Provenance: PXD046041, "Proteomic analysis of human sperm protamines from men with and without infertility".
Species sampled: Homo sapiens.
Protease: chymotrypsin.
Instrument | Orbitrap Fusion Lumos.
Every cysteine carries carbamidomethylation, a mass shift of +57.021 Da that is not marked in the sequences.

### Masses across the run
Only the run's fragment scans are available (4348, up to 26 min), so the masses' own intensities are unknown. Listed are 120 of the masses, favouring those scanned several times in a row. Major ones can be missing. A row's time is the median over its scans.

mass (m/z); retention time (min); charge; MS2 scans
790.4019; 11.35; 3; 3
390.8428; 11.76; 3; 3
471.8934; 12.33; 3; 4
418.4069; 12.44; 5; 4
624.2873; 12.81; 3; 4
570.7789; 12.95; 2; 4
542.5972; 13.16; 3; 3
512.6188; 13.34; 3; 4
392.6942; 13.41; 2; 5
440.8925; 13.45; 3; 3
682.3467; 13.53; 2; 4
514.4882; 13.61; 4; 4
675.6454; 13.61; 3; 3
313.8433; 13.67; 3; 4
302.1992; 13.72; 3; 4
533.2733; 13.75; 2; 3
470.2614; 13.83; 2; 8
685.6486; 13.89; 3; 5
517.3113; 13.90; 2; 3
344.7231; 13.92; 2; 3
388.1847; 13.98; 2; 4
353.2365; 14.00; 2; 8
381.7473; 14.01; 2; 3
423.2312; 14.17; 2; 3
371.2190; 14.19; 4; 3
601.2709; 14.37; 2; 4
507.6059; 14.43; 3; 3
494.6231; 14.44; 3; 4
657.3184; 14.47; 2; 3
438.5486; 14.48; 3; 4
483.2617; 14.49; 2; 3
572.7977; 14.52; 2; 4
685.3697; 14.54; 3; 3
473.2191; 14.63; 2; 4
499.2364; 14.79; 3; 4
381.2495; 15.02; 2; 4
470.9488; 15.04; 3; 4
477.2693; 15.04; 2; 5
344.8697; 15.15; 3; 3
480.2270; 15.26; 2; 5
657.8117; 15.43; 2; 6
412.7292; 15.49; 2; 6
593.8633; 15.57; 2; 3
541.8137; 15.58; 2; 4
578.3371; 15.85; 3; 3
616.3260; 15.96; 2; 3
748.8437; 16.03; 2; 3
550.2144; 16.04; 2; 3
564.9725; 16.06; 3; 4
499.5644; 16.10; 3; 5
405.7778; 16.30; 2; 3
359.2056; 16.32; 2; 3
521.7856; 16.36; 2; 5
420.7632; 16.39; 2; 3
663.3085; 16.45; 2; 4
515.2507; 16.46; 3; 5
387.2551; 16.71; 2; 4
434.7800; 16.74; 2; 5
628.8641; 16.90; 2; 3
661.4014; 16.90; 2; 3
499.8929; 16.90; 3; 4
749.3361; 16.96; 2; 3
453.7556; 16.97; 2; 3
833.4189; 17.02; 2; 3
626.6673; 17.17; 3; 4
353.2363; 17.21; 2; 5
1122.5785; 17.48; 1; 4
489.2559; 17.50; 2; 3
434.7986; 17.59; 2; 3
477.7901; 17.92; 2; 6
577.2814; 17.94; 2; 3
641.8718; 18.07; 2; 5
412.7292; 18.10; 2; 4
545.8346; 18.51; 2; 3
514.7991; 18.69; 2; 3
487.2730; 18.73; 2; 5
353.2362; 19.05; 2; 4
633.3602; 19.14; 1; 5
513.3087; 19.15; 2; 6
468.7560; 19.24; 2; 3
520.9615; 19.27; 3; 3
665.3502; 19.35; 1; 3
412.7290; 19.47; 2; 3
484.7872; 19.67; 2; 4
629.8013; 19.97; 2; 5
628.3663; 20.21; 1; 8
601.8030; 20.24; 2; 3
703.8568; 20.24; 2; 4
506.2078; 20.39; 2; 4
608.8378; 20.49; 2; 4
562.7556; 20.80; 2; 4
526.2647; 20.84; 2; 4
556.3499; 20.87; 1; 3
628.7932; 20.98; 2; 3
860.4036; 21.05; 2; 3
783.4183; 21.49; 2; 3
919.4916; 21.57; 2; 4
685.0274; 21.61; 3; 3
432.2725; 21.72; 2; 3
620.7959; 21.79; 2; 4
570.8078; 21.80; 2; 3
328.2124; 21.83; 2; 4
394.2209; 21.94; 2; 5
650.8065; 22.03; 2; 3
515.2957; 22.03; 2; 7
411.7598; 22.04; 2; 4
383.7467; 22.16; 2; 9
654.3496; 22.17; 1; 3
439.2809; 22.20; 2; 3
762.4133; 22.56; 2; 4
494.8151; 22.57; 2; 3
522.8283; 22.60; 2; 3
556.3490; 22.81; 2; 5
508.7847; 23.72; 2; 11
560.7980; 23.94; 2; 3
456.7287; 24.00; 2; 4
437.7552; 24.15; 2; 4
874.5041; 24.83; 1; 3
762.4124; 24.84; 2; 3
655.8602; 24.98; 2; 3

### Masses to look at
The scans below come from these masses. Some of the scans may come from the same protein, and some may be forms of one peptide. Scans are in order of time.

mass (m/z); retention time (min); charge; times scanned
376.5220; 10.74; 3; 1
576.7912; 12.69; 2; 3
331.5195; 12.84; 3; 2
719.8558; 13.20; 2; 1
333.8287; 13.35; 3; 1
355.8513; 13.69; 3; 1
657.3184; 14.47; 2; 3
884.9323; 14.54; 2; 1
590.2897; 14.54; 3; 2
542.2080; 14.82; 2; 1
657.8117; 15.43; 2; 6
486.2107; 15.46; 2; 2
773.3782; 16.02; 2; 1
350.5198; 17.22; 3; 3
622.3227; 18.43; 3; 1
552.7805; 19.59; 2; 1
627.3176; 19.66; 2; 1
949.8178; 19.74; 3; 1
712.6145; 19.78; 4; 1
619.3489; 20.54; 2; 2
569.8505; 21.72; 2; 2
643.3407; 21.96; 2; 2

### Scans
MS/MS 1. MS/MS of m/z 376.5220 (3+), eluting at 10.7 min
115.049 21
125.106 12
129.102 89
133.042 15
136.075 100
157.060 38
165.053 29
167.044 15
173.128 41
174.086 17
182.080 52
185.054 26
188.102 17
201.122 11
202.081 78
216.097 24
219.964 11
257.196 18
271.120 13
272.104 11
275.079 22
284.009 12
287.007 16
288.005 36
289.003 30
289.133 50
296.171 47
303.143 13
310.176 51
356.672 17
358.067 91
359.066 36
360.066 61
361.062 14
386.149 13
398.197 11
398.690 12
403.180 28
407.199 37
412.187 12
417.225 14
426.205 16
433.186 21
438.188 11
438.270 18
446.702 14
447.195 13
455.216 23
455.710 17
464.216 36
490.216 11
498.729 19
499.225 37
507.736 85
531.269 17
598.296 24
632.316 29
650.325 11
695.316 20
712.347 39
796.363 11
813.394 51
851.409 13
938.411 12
Hits: {"LSNTNCKKY": "99%"}
Fragment matches: y(1) (182.080); y(2) (310.176); y(3) (438.270); y(4) (598.296); y(5) (712.347); y(5)(2+) (356.672); y(6) (813.394); y(6)(2+) (407.199); y(7)(2+) (464.216); y(8)(2+) (507.736); b(2) (201.122); y(5)-NH3 (695.316); y(6)-NH3 (796.363); y(6)-NH3(2+) (398.690); y(7)-H2O(2+) (455.216); y(7)-NH3(2+) (455.710); y(8)-H2O(2+) (498.729); y(8)-NH3(2+) (499.225); b(4)-H2O (398.197); a(2) (173.128); CKK internal (417.225); NCKK internal (531.269); C(cam) immonium (133.042); Y immonium (136.075)

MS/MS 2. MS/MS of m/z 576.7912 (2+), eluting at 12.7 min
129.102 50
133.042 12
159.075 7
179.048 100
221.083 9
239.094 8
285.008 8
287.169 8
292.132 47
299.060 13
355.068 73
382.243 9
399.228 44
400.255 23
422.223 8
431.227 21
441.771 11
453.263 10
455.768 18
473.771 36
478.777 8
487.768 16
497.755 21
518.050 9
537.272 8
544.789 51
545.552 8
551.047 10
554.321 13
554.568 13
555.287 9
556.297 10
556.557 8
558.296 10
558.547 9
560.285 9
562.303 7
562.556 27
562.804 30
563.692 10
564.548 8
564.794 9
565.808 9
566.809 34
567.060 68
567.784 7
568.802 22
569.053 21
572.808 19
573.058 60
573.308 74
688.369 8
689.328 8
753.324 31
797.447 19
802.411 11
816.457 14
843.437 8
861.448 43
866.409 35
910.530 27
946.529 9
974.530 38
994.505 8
Hits: {"GTKIKDAM[Oxidation]IC": "99%"}
Fragment matches: y(1) (179.048); y(2) (292.132); y(6) (753.324); y(7) (866.409); y(8) (994.505); y(8)(2+) (497.755); b(2) (159.075); b(3) (287.169); b(4) (400.255); b(8) (861.448); b(8)(2+) (431.227); b(9) (974.530); b(9)(2+) (487.768); y(6)-CH4SO (689.328); y(7)-CH4SO (802.411); b(4)-H2O (382.243); b(8)-CH4SO (797.447); b(8)-H2O (843.437); b(8)-H2O(2+) (422.223); b(9)-CH4SO (910.530); parent-CH4SO(2+) (544.789); parent-H2O(2+) (567.784); C(cam) immonium (133.042)

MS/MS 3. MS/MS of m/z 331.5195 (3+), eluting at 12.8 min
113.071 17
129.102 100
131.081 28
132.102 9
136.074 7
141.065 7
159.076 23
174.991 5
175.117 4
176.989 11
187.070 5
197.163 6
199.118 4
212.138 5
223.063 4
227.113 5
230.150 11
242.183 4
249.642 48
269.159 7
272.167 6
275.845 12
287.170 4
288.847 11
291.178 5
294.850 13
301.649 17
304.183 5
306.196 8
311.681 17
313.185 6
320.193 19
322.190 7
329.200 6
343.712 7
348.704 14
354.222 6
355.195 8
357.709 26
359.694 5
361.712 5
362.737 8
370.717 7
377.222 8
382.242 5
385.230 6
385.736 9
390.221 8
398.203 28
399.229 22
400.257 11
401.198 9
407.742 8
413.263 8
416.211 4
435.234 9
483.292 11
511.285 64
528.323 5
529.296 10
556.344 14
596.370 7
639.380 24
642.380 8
Compared with scan 2, the neutral mass is about 160.03 Da lighter. Shared peaks include scan 2's b(2), b(3) and b(4). Moved by the same mass: that scan's y(2) to 132.102 (y(1) here).
Hits: {"GTKIKDAM[Oxidation]I": "99%"}
Fragment matches: y(1) (132.102); b(2) (159.076); b(3) (287.170); b(4) (400.257); b(6)(2+) (322.190); b(7)(2+) (357.709); y(5)-CH4SO (529.296); y(6)-CH4SO (642.380); b(2)-H2O (141.065); b(3)-H2O (269.159); b(4)-H2O (382.242); b(6)-H2O(2+) (313.185); b(7)-H2O(2+) (348.704); a(2) (131.081)

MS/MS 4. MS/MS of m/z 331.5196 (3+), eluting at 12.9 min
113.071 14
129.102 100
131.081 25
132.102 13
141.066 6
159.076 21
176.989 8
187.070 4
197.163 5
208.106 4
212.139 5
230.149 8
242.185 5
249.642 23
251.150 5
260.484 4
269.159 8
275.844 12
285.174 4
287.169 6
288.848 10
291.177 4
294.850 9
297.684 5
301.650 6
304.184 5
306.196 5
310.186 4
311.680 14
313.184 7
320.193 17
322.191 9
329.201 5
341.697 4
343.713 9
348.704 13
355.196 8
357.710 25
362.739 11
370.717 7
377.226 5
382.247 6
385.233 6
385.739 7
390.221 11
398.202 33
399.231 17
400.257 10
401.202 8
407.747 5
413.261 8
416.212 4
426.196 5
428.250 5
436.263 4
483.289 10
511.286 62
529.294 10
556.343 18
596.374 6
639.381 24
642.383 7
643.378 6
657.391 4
The same precursor as scan 3 and at about the same time. The peaks in common include that scan's b(2), b(3), b(4), b(6)(2+), b(7)(2+) and y(1).
Hits: {"GTKIKDAM[Oxidation]I": "99%"}
Fragment matches: y(1) (132.102); b(2) (159.076); b(3) (287.169); b(4) (400.257); b(6) (643.378); b(6)(2+) (322.191); b(7)(2+) (357.710); y(4)-CH4SO (401.202); y(5)-CH4SO (529.294); y(6)-CH4SO (642.383); b(2)-H2O (141.066); b(3)-H2O (269.159); b(4)-H2O (382.247); b(6)-H2O(2+) (313.184); b(7)-H2O(2+) (348.704); a(2) (131.081); parent-CH4SO(3+) (310.186); IKDA internal (428.250)

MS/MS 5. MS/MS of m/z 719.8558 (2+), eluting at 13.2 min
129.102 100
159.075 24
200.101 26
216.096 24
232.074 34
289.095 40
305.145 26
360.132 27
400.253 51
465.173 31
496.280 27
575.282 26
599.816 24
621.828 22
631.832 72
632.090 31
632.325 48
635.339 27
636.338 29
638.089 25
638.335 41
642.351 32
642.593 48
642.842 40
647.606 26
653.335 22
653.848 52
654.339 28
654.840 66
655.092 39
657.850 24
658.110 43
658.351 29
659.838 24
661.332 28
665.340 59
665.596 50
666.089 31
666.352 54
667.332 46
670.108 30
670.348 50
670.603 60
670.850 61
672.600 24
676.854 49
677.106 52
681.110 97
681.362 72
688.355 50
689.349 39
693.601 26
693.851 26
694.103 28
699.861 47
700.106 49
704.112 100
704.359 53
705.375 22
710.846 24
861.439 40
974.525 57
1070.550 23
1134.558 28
Compared with scan 2, the neutral mass is about 286.13 Da heavier. Recurring here: scan 2's b(2), b(4), b(8) and b(9). Moved by the same mass: that scan's y(1) to 465.173 (y(5) here).
Hits: {"GTKIKDAM[Oxidation]ICAGAS": "85%"}
Fragment matches: y(4) (305.145); y(5) (465.173); b(2) (159.075); b(4) (400.253); b(8) (861.439); b(9) (974.525); b(10) (1134.558); b(13)(2+) (667.332); y(3)-H2O (216.096); parent-H2O(2+) (710.846)

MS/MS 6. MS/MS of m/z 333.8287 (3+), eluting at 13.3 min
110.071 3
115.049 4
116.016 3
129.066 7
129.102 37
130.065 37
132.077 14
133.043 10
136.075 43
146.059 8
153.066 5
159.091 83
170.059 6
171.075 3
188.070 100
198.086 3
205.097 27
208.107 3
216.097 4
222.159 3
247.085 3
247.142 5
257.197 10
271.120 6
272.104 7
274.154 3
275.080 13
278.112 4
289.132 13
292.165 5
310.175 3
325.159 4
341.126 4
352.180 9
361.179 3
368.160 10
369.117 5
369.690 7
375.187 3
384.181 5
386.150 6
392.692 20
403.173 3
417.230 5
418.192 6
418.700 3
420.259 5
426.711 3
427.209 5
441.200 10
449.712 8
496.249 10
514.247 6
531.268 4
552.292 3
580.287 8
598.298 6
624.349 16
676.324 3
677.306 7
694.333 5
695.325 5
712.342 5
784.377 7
Hits: {"TNCKKYW": "99%"}
Fragment matches: y(1) (205.097); y(2) (368.160); y(3) (496.249); y(4) (624.349); y(5) (784.377); y(5)(2+) (392.692); y(6)(2+) (449.712); b(2) (216.097); y(5)-NH3(2+) (384.181); y(6)-NH3(2+) (441.200); b(2)-H2O (198.086); NCK internal (403.173); KKY internal (420.259); NCKK internal (531.268); CKKY internal (580.287); C(cam) immonium (133.043); Y immonium (136.075); W immonium (159.091)

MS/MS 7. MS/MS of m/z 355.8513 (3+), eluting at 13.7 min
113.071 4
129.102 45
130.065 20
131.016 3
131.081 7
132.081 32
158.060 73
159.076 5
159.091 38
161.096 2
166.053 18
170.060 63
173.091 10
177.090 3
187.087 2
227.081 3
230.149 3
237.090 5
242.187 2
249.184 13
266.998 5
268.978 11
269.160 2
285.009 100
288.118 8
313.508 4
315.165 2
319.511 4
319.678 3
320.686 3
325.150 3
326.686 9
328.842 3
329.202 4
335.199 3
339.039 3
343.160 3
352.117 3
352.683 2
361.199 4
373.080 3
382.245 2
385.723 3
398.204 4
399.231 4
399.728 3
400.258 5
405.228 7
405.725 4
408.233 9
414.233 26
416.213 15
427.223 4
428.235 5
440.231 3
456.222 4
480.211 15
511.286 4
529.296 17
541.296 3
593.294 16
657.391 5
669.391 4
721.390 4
Hits: {"WGTKIKDAM[Oxidation]": "99%"}
Fragment matches: y(1) (166.053); y(2) (237.090); y(3) (352.117); y(4) (480.211); y(5) (593.294); y(6) (721.390); y(6)(2+) (361.199); y(8)(2+) (440.231); y(2)-CH4SO (173.091); y(3)-CH4SO (288.118); y(4)-CH4SO (416.213); y(5)-CH4SO (529.296); y(6)-CH4SO (657.391); y(6)-NH3(2+) (352.683); y(8)-CH4SO(2+) (408.233); b(4)-NH3 (456.222); W immonium (159.091)

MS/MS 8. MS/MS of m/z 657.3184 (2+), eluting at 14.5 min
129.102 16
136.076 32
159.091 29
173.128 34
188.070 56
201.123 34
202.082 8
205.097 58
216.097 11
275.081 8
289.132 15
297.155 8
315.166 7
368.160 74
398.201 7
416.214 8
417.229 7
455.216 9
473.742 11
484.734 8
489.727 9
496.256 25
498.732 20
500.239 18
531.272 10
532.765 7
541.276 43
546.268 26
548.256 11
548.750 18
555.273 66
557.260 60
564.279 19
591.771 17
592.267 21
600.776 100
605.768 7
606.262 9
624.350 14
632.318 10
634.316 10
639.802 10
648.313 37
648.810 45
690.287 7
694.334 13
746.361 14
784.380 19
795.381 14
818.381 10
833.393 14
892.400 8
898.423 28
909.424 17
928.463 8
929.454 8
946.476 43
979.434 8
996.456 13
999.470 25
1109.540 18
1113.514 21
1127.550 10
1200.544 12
Relative to scan 1, the neutral mass is about 186.08 Da heavier. Recurring here: scan 1's b(2). Moved by the same mass: scan 1's y(1) to 368.160 (y(2) here), y(2) to 496.256 (y(3) here), y(3) to 624.350 (y(4) here), y(4) to 784.380 (y(5) here), y(5) to 898.423 (y(6) here).
Hits: {"LSNTNCKKYW": "99%"}
Fragment matches: y(1) (205.097); y(2) (368.160); y(3) (496.256); y(4) (624.350); y(5) (784.380); y(6) (898.423); y(7) (999.470); y(7)(2+) (500.239); y(8) (1113.514); y(8)(2+) (557.260); y(9) (1200.544); y(9)(2+) (600.776); b(2) (201.123); b(3) (315.166); b(4) (416.214); b(6) (690.287); b(7) (818.381); b(8) (946.476); b(8)(2+) (473.742); b(9) (1109.540); b(9)(2+) (555.273); y(8)-H2O(2+) (548.256); y(8)-NH3(2+) (548.750); y(9)-H2O(2+) (591.771); y(9)-NH3(2+) (592.267); b(3)-H2O (297.155); b(4)-H2O (398.201); b(8)-H2O (928.463); b(8)-NH3 (929.454); b(9)-H2O(2+) (546.268); a(2) (173.128); parent-H2O(2+) (648.313); parent-NH3(2+) (648.810); SN internal (202.082); NT internal (216.097); NC internal (275.081); CK internal (289.132); CKK internal (417.229); NCKK internal (531.272); Y immonium (136.076); W immonium (159.091)

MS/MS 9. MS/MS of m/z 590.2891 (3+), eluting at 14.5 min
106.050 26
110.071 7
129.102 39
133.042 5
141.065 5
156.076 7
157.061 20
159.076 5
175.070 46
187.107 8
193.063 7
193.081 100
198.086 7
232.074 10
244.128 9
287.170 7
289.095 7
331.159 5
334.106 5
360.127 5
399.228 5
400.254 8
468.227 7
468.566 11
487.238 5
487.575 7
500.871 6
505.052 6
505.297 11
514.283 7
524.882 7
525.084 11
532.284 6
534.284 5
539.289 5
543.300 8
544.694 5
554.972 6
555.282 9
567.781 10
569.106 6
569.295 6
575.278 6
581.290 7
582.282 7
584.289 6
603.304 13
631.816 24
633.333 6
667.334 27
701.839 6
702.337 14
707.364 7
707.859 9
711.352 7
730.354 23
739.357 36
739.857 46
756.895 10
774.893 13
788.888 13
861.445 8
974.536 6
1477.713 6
Compared with scan 5, the neutral mass is about 330.15 Da heavier. Shared peaks include that scan's b(2), b(4), b(8), b(9) and b(13)(2+).
Hits: {"GTKIKDAM[Oxidation]ICAGASGVSS": "99%"}
Fragment matches: y(1) (106.050); y(2) (193.081); b(2) (159.076); b(3) (287.170); b(4) (400.254); b(8) (861.445); b(9) (974.536); b(10)(2+) (567.781); b(11)(2+) (603.304); b(12)(2+) (631.816); b(13)(2+) (667.334); b(15) (1477.713); b(15)(2+) (739.357); b(16)(2+) (788.888); y(2)-H2O (175.070); y(4)-H2O (331.159); b(2)-H2O (141.065); b(14)-H2O(2+) (701.839); b(14)-NH3(2+) (702.337); b(15)-H2O(2+) (730.354); parent-H2O(3+) (584.289); VS internal (187.107); CA internal (232.074); KD internal (244.128); CAG internal (289.095); DAM[Oxidation] internal (334.106); C(cam) immonium (133.042); b(15)(2+) iso1 (739.857)

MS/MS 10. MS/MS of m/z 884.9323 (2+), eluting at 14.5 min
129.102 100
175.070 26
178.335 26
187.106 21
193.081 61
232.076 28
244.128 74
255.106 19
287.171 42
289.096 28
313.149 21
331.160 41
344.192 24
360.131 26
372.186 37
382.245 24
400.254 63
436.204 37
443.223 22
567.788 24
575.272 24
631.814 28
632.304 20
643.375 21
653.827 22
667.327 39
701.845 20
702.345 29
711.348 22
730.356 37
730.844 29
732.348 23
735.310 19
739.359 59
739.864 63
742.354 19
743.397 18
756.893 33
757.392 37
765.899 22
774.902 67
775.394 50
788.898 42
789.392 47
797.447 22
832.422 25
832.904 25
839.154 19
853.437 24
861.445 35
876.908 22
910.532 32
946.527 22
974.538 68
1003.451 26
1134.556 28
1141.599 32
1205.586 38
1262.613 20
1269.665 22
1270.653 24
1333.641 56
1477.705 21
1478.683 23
The same neutral mass as scan 9, at another charge and at about the same time. The peaks in common include scan 9's b(9), b(10)(2+), b(12)(2+), b(13)(2+), b(15), b(15)(2+), b(16)(2+) and y(2).
Hits: {"GTKIKDAM[Oxidation]ICAGASGVSS": "99%"}
Fragment matches: y(2) (193.081); y(5) (436.204); b(3) (287.171); b(4) (400.254); b(6) (643.375); b(8) (861.445); b(9) (974.538); b(10) (1134.556); b(10)(2+) (567.788); b(11) (1205.586); b(12) (1262.613); b(12)(2+) (631.814); b(13) (1333.641); b(13)(2+) (667.327); b(15) (1477.705); b(15)(2+) (739.359); b(16)(2+) (788.898); b(17)(2+) (832.422); y(2)-H2O (175.070); y(4)-H2O (331.160); b(4)-H2O (382.245); b(8)-CH4SO (797.447); b(9)-CH4SO (910.532); b(11)-CH4SO (1141.599); b(13)-CH4SO (1269.665); b(14)-H2O(2+) (701.845); b(14)-NH3(2+) (702.345); b(15)-H2O(2+) (730.356); b(15)-NH3(2+) (730.844); VS internal (187.106); CA internal (232.076); KD internal (244.128); CAG internal (289.096); CAGA internal (360.131); b(15)(2+) iso1 (739.864)

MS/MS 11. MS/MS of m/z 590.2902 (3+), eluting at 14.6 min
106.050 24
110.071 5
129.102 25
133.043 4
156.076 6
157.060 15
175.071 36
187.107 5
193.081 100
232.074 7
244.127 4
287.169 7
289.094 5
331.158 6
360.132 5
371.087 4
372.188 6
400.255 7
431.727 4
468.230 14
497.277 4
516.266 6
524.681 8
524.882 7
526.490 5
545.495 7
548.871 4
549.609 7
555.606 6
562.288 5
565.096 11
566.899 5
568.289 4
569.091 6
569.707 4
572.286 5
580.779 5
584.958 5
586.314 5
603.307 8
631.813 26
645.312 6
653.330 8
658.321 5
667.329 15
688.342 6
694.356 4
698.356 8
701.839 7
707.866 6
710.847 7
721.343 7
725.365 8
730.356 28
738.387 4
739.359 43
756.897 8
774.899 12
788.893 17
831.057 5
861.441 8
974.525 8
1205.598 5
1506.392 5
The same neutral mass as scan 10, in a different charge state and at about the same time. Recurring here: that scan's b(8), b(9), b(11), b(12)(2+), b(13)(2+), b(15)(2+), b(16)(2+) and y(2).
Hits: {"GTKIKDAM[Oxidation]ICAGASGVSS": "99%"}
Fragment matches: y(1) (106.050); y(2) (193.081); b(3) (287.169); b(4) (400.255); b(8) (861.441); b(9) (974.525); b(11) (1205.598); b(11)(2+) (603.307); b(12)(2+) (631.813); b(13)(2+) (667.329); b(14)(2+) (710.847); b(15)(2+) (739.359); b(16)(2+) (788.893); y(2)-H2O (175.071); y(4)-H2O (331.158); b(13)-H2O(2+) (658.321); b(14)-H2O(2+) (701.839); b(15)-H2O(2+) (730.356); VS internal (187.107); CA internal (232.074); KD internal (244.127); CAG internal (289.094); CAGA internal (360.132); C(cam) immonium (133.043)

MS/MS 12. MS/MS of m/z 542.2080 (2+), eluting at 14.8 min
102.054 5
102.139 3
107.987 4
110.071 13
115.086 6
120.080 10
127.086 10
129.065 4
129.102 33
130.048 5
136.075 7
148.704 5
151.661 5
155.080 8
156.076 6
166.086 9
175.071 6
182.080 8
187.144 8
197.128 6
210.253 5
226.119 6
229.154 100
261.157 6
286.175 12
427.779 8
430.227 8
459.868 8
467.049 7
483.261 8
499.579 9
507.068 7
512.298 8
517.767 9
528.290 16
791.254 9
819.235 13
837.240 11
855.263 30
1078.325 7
Hits: {"SSCM[Oxidation]GDSGGPL": "85%"}
Fragment matches: y(2) (229.154); y(3) (286.175); y(5) (430.227); b(2) (175.071); b(9) (855.263); b(9)-H2O (837.240)

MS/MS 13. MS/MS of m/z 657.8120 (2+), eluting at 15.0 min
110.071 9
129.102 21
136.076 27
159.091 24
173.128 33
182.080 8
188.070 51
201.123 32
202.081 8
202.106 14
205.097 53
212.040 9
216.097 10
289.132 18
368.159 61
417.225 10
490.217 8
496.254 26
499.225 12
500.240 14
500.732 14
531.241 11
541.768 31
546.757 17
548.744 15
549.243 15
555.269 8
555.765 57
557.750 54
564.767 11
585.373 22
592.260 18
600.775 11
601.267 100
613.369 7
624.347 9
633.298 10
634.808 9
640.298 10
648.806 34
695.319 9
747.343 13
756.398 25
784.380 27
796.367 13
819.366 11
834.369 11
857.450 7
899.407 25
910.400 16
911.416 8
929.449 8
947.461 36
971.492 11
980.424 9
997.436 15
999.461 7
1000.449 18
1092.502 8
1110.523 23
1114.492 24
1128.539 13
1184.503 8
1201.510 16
Against scan 8, this peptide measures about 0.99 Da heavier. The peaks in common include scan 8's b(2), y(1), y(2), y(3), y(4) and y(5). Moved by the same mass, divided by the ion's charge: that scan's b(7) to 819.366, b(8) to 947.461, b(9) to 1110.523, b(9)(2+) to 555.765, y(6) to 899.407.
Hits: {"LSNTN[Deamidated]CKKYW": "99%"}
Fragment matches: y(1) (205.097); y(2) (368.159); y(3) (496.254); y(4) (624.347); y(5) (784.380); y(6) (899.407); y(7) (1000.449); y(7)(2+) (500.732); y(8) (1114.492); y(8)(2+) (557.750); y(9)(2+) (601.267); b(2) (201.123); b(5) (531.241); b(7) (819.366); b(8) (947.461); b(9) (1110.523); b(9)(2+) (555.765); y(8)-H2O(2+) (548.744); y(8)-NH3(2+) (549.243); y(9)-NH3 (1184.503); y(9)-H2O(2+) (592.260); b(8)-H2O (929.449); b(9)-H2O (1092.502); b(9)-H2O(2+) (546.757); a(2) (173.128); parent-H2O(2+) (648.806); SN internal (202.081); NT internal (216.097); CK internal (289.132); CKK internal (417.225); Y immonium (136.076); W immonium (159.091)

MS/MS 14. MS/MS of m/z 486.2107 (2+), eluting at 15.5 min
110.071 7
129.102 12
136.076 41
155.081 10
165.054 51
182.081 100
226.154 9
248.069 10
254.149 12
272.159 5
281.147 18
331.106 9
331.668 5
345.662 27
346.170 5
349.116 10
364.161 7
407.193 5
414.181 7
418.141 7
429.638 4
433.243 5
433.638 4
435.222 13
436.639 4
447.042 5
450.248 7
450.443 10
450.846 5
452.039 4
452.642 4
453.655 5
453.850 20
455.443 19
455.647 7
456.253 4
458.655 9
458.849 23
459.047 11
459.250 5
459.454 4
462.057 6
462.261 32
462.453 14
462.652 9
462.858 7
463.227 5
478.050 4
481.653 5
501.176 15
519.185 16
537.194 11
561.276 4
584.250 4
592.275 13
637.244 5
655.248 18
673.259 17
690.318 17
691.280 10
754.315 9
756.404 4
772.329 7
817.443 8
Hits: {"CSTSTPGVY": "99%"}
Fragment matches: y(1) (182.081); y(2) (281.147); y(4) (435.222); b(2) (248.069); b(3) (349.116); b(5) (537.194); b(3)-H2O (331.106); b(4)-H2O (418.141); b(5)-H2O (519.185); b(7)-H2O (673.259); b(8)-H2O (772.329); PGV internal (254.149); Y immonium (136.076)

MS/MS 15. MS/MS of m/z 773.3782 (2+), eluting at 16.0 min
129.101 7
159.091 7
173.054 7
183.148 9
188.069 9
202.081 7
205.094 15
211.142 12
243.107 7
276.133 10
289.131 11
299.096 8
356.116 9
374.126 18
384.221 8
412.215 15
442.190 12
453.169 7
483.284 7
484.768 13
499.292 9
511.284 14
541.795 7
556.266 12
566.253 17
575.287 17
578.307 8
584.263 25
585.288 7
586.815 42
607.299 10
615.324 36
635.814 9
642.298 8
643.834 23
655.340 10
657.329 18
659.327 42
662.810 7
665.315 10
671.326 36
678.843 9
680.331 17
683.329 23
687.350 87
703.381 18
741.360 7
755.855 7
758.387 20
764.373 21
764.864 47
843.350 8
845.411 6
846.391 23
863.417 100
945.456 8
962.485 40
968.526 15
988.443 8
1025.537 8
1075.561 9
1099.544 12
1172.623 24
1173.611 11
Hits: {"GDSGGPLVCKKNGAW": "99%"}
Fragment matches: y(1) (205.094); y(2) (276.133); y(5) (575.287); y(6) (703.381); y(7) (863.417); y(8) (962.485); y(9) (1075.561); y(10) (1172.623); y(10)(2+) (586.815); y(11)(2+) (615.324); y(12)(2+) (643.834); y(13)(2+) (687.350); b(2) (173.054); b(5) (374.126); b(7) (584.263); b(8) (683.329); b(9) (843.350); b(11) (1099.544); b(12)(2+) (607.299); b(13)(2+) (635.814); b(14)(2+) (671.326); y(7)-NH3 (846.391); y(8)-NH3 (945.456); y(10)-NH3(2+) (578.307); y(13)-NH3(2+) (678.843); b(4)-H2O (299.096); b(5)-H2O (356.116); b(6)-H2O (453.169); b(7)-H2O (566.253); b(8)-H2O (665.315); b(14)-NH3(2+) (662.810); a(7) (556.266); a(8) (655.340); parent-H2O(2+) (764.373); parent-NH3(2+) (764.864); PL-CO internal (183.148); SGG internal (202.081); PL internal (211.142); NGA internal (243.107); CK internal (289.131); W immonium (159.091)

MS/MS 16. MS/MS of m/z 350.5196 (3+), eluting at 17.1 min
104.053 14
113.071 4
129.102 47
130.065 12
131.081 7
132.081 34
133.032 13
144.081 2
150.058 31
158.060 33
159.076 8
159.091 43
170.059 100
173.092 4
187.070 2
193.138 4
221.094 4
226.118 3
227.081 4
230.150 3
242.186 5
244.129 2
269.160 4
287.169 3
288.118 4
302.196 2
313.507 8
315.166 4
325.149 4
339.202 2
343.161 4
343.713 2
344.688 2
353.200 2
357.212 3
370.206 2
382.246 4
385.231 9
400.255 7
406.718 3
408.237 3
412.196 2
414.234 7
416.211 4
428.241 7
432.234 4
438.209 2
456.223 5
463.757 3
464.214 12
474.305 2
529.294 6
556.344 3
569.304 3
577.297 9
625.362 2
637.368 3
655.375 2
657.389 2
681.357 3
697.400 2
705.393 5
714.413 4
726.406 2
Compared with scan 7, the neutral mass is about 16.00 Da lighter. Moved by the same mass: that scan's y(1) to 150.058, y(2) to 221.094, y(4) to 464.214, y(5) to 577.297, y(6) to 705.393.
Hits: {"WGTKIKDAM": "99%"}
Fragment matches: y(1) (150.058); y(2) (221.094); y(4) (464.214); y(5) (577.297); y(6) (705.393); y(6)(2+) (353.200); y(8)(2+) (432.234); y(6)-NH3(2+) (344.688); b(4)-NH3 (456.223); b(5)-NH3 (569.304); b(6)-NH3 (697.400); b(7)-NH3(2+) (406.718); GTK-H2O internal (269.160); GTK internal (287.169); KDA internal (315.166); IKD internal (357.212); GTKI internal (400.255); M immonium (104.053); W immonium (159.091)

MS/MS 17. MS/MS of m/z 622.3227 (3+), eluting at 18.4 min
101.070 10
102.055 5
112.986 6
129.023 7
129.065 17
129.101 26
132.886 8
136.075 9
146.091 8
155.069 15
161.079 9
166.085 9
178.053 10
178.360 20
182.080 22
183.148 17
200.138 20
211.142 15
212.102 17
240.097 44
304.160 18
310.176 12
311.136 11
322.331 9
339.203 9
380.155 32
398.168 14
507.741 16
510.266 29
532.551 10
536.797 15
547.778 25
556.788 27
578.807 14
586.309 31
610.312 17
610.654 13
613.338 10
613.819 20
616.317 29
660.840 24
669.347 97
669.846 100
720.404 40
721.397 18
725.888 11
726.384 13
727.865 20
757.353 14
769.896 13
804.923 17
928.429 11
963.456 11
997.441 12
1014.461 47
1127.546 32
Compared with scan 1, this peptide measures about 737.40 Da heavier. The peaks in common include that scan's y(1), y(2) and y(8)(2+).
Hits: {"QQASLPLLSNTNCKKY": "90%"}
Fragment matches: y(1) (182.080); y(2) (310.176); y(8) (1014.461); y(8)(2+) (507.741); y(9) (1127.546); y(11)(2+) (669.347); y(12)(2+) (725.888); y(14)(2+) (804.923); y(8)-NH3 (997.441); y(11)-NH3(2+) (660.840); b(2)-NH3 (240.097); b(3)-NH3 (311.136); b(4)-NH3 (398.168); b(5)-H2O (510.266); b(7)-H2O (720.404); a(1) (101.070); parent-H2O(3+) (616.317); LP-CO internal (183.148); LP internal (211.142); Y immonium (136.075); y(11)(2+) iso1 (669.846); y(12)(2+) iso1 (726.384)

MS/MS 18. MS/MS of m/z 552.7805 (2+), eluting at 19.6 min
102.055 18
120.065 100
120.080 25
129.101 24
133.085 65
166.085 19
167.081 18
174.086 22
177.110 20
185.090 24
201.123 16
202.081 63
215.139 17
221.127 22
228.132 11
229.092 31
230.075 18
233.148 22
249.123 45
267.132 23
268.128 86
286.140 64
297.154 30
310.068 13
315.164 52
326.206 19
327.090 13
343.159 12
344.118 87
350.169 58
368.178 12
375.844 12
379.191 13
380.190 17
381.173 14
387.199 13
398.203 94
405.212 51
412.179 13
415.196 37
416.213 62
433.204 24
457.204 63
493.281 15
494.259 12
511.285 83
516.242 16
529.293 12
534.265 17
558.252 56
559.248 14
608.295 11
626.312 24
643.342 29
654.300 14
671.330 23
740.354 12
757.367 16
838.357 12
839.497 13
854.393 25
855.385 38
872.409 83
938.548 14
Hits: {"NSLTINNDIT": "99%"}
Fragment matches: y(1) (120.065); y(2) (233.148); b(2) (202.081); b(3) (315.164); b(4) (416.213); b(5) (529.293); b(6) (643.342); b(8) (872.409); y(1)-H2O (102.055); y(2)-H2O (215.139); y(5)-H2O (558.252); y(6)-H2O (671.330); b(3)-H2O (297.154); b(4)-H2O (398.203); b(5)-H2O (511.285); b(6)-NH3 (626.312); b(7)-NH3 (740.354); b(8)-H2O (854.393); b(8)-NH3 (855.385); a(2) (174.086); SL internal (201.123); IN internal (228.132); NN internal (229.092); ND internal (230.075); NDI internal (343.159); NND internal (344.118); INND internal (457.204)

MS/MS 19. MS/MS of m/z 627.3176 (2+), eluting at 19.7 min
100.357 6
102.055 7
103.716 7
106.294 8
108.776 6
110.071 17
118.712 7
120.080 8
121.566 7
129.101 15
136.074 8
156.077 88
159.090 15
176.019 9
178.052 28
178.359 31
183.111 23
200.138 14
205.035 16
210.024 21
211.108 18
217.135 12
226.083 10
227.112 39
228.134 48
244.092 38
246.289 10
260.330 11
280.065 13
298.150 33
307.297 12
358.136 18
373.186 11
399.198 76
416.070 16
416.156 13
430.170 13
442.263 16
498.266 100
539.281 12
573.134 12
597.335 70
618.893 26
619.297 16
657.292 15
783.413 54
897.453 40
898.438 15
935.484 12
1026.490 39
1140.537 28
Hits: {"INENWVVTAAH": "99%"}
Fragment matches: y(1) (156.077); y(2) (227.112); y(3) (298.150); y(4) (399.198); y(5) (498.266); y(6) (597.335); y(7) (783.413); y(8) (897.453); y(9) (1026.490); y(10) (1140.537); b(2) (228.134); b(5) (657.292); b(2)-NH3 (211.108); a(2) (200.138); NE-H2O internal (226.083); NE internal (244.092); NEN internal (358.136); ENW internal (430.170); E immonium (102.055); H immonium (110.071); W immonium (159.090)

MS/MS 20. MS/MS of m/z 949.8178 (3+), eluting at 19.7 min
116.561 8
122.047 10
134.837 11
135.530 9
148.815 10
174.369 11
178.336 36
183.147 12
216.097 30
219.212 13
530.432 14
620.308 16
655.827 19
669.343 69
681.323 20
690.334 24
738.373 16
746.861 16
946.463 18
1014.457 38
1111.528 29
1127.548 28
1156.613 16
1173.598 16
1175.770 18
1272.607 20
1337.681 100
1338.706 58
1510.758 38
Compared with scan 17, the neutral mass is about 982.49 Da heavier. Shared peaks include that scan's y(8), y(9) and y(11)(2+).
Hits: {"TNANTPDRLQQASLPLLSNTNCKKY": "90%"}
Fragment matches: y(8) (1014.457); y(9) (1127.548); y(11) (1337.681); y(11)(2+) (669.343); y(20)(2+) (1173.598); b(2) (216.097); b(10) (1111.528); b(11)(2+) (620.308); b(12)(2+) (655.827); b(14) (1510.758); b(13)-H2O(2+) (690.334); b(14)-H2O(2+) (746.861)

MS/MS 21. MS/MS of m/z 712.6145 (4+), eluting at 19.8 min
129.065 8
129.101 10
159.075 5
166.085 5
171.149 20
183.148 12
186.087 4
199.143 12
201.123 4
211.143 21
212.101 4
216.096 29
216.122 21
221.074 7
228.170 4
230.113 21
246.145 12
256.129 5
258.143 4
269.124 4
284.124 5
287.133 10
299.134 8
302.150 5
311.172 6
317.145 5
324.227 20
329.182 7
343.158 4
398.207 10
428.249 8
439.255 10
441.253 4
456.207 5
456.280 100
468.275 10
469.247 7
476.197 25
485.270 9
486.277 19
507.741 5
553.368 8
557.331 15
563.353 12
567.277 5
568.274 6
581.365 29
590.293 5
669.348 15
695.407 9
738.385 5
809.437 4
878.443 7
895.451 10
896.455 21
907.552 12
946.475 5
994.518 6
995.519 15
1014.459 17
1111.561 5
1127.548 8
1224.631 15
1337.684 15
Same neutral mass as scan 20, at another charge and at about the same time. Recurring here: scan 20's b(2), y(8), y(9), y(11) and y(11)(2+).
Hits: {"TNANTPDRLQQASLPLLSNTNCKKY": "90%"}
Fragment matches: y(8) (1014.459); y(8)(2+) (507.741); y(9) (1127.548); y(11) (1337.684); y(11)(2+) (669.348); b(2) (216.096); b(3) (287.133); b(10) (1111.561); b(3)-H2O (269.124)

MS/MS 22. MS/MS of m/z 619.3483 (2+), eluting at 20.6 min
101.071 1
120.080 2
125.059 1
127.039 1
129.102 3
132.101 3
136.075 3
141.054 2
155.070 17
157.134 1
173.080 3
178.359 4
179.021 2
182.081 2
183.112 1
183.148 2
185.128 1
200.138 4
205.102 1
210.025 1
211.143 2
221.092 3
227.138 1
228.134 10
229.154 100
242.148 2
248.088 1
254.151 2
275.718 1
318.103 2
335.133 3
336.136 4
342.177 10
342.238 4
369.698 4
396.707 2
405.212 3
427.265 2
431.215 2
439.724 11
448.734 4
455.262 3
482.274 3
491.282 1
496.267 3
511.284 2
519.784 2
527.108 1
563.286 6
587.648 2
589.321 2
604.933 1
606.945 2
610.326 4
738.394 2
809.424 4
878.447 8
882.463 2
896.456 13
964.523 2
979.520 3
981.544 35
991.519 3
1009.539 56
Hits: {"PDRLQQASLPL": "99%"}
Fragment matches: y(1) (132.101); y(2) (229.154); y(3) (342.238); b(4) (482.274); b(5) (610.326); b(6) (738.394); b(6)(2+) (369.698); b(7) (809.424); b(7)(2+) (405.212); b(8) (896.456); b(8)(2+) (448.734); b(9) (1009.539); y(2)-H2O (211.143); b(7)-NH3(2+) (396.707); b(8)-H2O (878.447); b(8)-H2O(2+) (439.724); b(9)-H2O (991.519); b(9)-H2O(2+) (496.267); a(9) (981.544); LQ internal (242.148); Q immonium (101.071)

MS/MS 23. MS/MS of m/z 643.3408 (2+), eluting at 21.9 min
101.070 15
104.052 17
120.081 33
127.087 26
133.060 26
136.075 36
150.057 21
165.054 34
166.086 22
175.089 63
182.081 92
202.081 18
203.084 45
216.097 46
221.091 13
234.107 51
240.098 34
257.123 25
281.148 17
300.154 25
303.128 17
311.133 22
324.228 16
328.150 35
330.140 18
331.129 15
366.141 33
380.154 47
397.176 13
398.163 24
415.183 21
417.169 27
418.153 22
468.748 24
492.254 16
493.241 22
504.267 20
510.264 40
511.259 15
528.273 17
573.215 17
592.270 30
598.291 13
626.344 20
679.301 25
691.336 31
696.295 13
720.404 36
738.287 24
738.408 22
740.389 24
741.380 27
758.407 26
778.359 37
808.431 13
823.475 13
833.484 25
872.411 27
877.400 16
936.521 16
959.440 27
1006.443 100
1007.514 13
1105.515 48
Hits: {"QQASLPLLSNTN": "90%"}
Fragment matches: y(1) (133.060); y(2) (234.107); y(7) (758.407); b(2) (257.123); b(5) (528.273); b(7) (738.408); y(2)-H2O (216.097); y(3)-H2O (330.140); y(3)-NH3 (331.129); y(4)-H2O (417.169); y(4)-NH3 (418.153); y(7)-H2O (740.389); y(7)-NH3 (741.380); b(2)-NH3 (240.098); b(3)-NH3 (311.133); b(4)-H2O (397.176); b(4)-NH3 (398.163); b(5)-H2O (510.264); b(5)-NH3 (511.259); b(7)-H2O (720.404); b(8)-H2O (833.484); a(1) (101.070); SNT internal (303.128); LPL internal (324.228); PLLSNT internal (626.344)

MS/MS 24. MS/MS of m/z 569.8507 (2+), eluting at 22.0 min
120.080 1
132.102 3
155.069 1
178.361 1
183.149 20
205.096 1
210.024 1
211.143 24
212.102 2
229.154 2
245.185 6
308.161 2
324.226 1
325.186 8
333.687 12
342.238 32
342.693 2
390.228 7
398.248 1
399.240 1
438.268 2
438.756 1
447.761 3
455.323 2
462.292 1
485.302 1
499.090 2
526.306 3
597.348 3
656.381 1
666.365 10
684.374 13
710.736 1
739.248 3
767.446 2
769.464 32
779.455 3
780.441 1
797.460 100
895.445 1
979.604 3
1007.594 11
Hits: {"RLQQASLPLL": "99%"}
Fragment matches: y(1) (132.102); y(2) (245.185); y(3) (342.238); y(4) (455.323); b(3) (398.248); b(4) (526.306); b(5) (597.348); b(6) (684.374); b(6)(2+) (342.693); b(7) (797.460); b(7)(2+) (399.240); b(8)(2+) (447.761); b(9) (1007.594); y(3)-H2O (324.226); b(6)-H2O (666.365); b(6)-H2O(2+) (333.687); b(7)-H2O (779.455); b(7)-NH3 (780.441); b(7)-H2O(2+) (390.228); b(8)-H2O(2+) (438.756); a(6) (656.381); a(7) (769.464); a(9) (979.604); LP-CO internal (183.149); LP internal (211.143)

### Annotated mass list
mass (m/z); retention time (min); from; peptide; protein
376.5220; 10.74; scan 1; LSNTNCKKY; Chymotrypsinogen A (P00766) of Bos taurus, a contaminant
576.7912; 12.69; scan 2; GTKIKDAM[Oxidation]IC; Chymotrypsinogen A (P00766) of Bos taurus, a contaminant
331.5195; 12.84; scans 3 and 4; GTKIKDAM[Oxidation]I; Chymotrypsinogen A (P00766) of Bos taurus, a contaminant
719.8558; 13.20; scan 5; GTKIKDAM[Oxidation]ICAGAS; Chymotrypsinogen A (P00766) of Bos taurus, a contaminant
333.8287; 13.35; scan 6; TNCKKYW; Chymotrypsinogen A (P00766) of Bos taurus, a contaminant
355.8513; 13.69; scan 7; WGTKIKDAM[Oxidation]; Chymotrypsinogen A (P00766) of Bos taurus, a contaminant
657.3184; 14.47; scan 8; LSNTNCKKYW; Chymotrypsinogen A (P00766) of Bos taurus, a contaminant
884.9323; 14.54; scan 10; GTKIKDAM[Oxidation]ICAGASGVSS; Chymotrypsinogen A (P00766) of Bos taurus, a contaminant
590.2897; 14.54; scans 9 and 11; GTKIKDAM[Oxidation]ICAGASGVSS; Chymotrypsinogen A (P00766) of Bos taurus, a contaminant
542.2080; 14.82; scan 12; SSCM[Oxidation]GDSGGPL; Chymotrypsinogen A (P00766) of Bos taurus (or a close relative), a contaminant
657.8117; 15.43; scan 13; LSNTN[Deamidated]CKKYW; Chymotrypsinogen A (P00766) of Bos taurus, a contaminant
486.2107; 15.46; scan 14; CSTSTPGVY; Chymotrypsinogen A (P00766) of Bos taurus, a contaminant
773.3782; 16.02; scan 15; GDSGGPLVCKKNGAW; Chymotrypsinogen A (P00766) of Bos taurus, a contaminant
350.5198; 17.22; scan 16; WGTKIKDAM; Chymotrypsinogen A (P00766) of Bos taurus, a contaminant
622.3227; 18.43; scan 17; QQASLPLLSNTNCKKY; Chymotrypsinogen A (P00766) of Bos taurus, a contaminant
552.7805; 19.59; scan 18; NSLTINNDIT; Chymotrypsinogen A (P00766) of Bos taurus, a contaminant
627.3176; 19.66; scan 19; INENWVVTAAH; Chymotrypsinogen A (P00766) of Bos taurus, a contaminant
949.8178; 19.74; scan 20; TNANTPDRLQQASLPLLSNTNCKKY; Chymotrypsinogen A (P00766) of Bos taurus, a contaminant
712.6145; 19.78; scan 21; TNANTPDRLQQASLPLLSNTNCKKY; Chymotrypsinogen A (P00766) of Bos taurus, a contaminant
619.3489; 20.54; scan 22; PDRLQQASLPL; Chymotrypsinogen A (P00766) of Bos taurus, a contaminant
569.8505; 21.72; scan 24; RLQQASLPLL; Chymotrypsinogen A (P00766) of Bos taurus, a contaminant
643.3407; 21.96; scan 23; QQASLPLLSNTN; Chymotrypsinogen A (P00766) of Bos taurus, a contaminant

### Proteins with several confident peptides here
- Scans 1, 2, 3, 4, 5, 6, 7, 8, 9, 10, 11, 12, 13, 14, 15, 16, 17, 18, 19, 20, 21, 22, 23 and 24: 18 peptides of Chymotrypsinogen A (P00766, Bos taurus), a common contaminant. These scans cover residues 47-57, 95-104, 147-207 and 220-228 of its 245 residues. 1 of the peptides could also come from a close relative.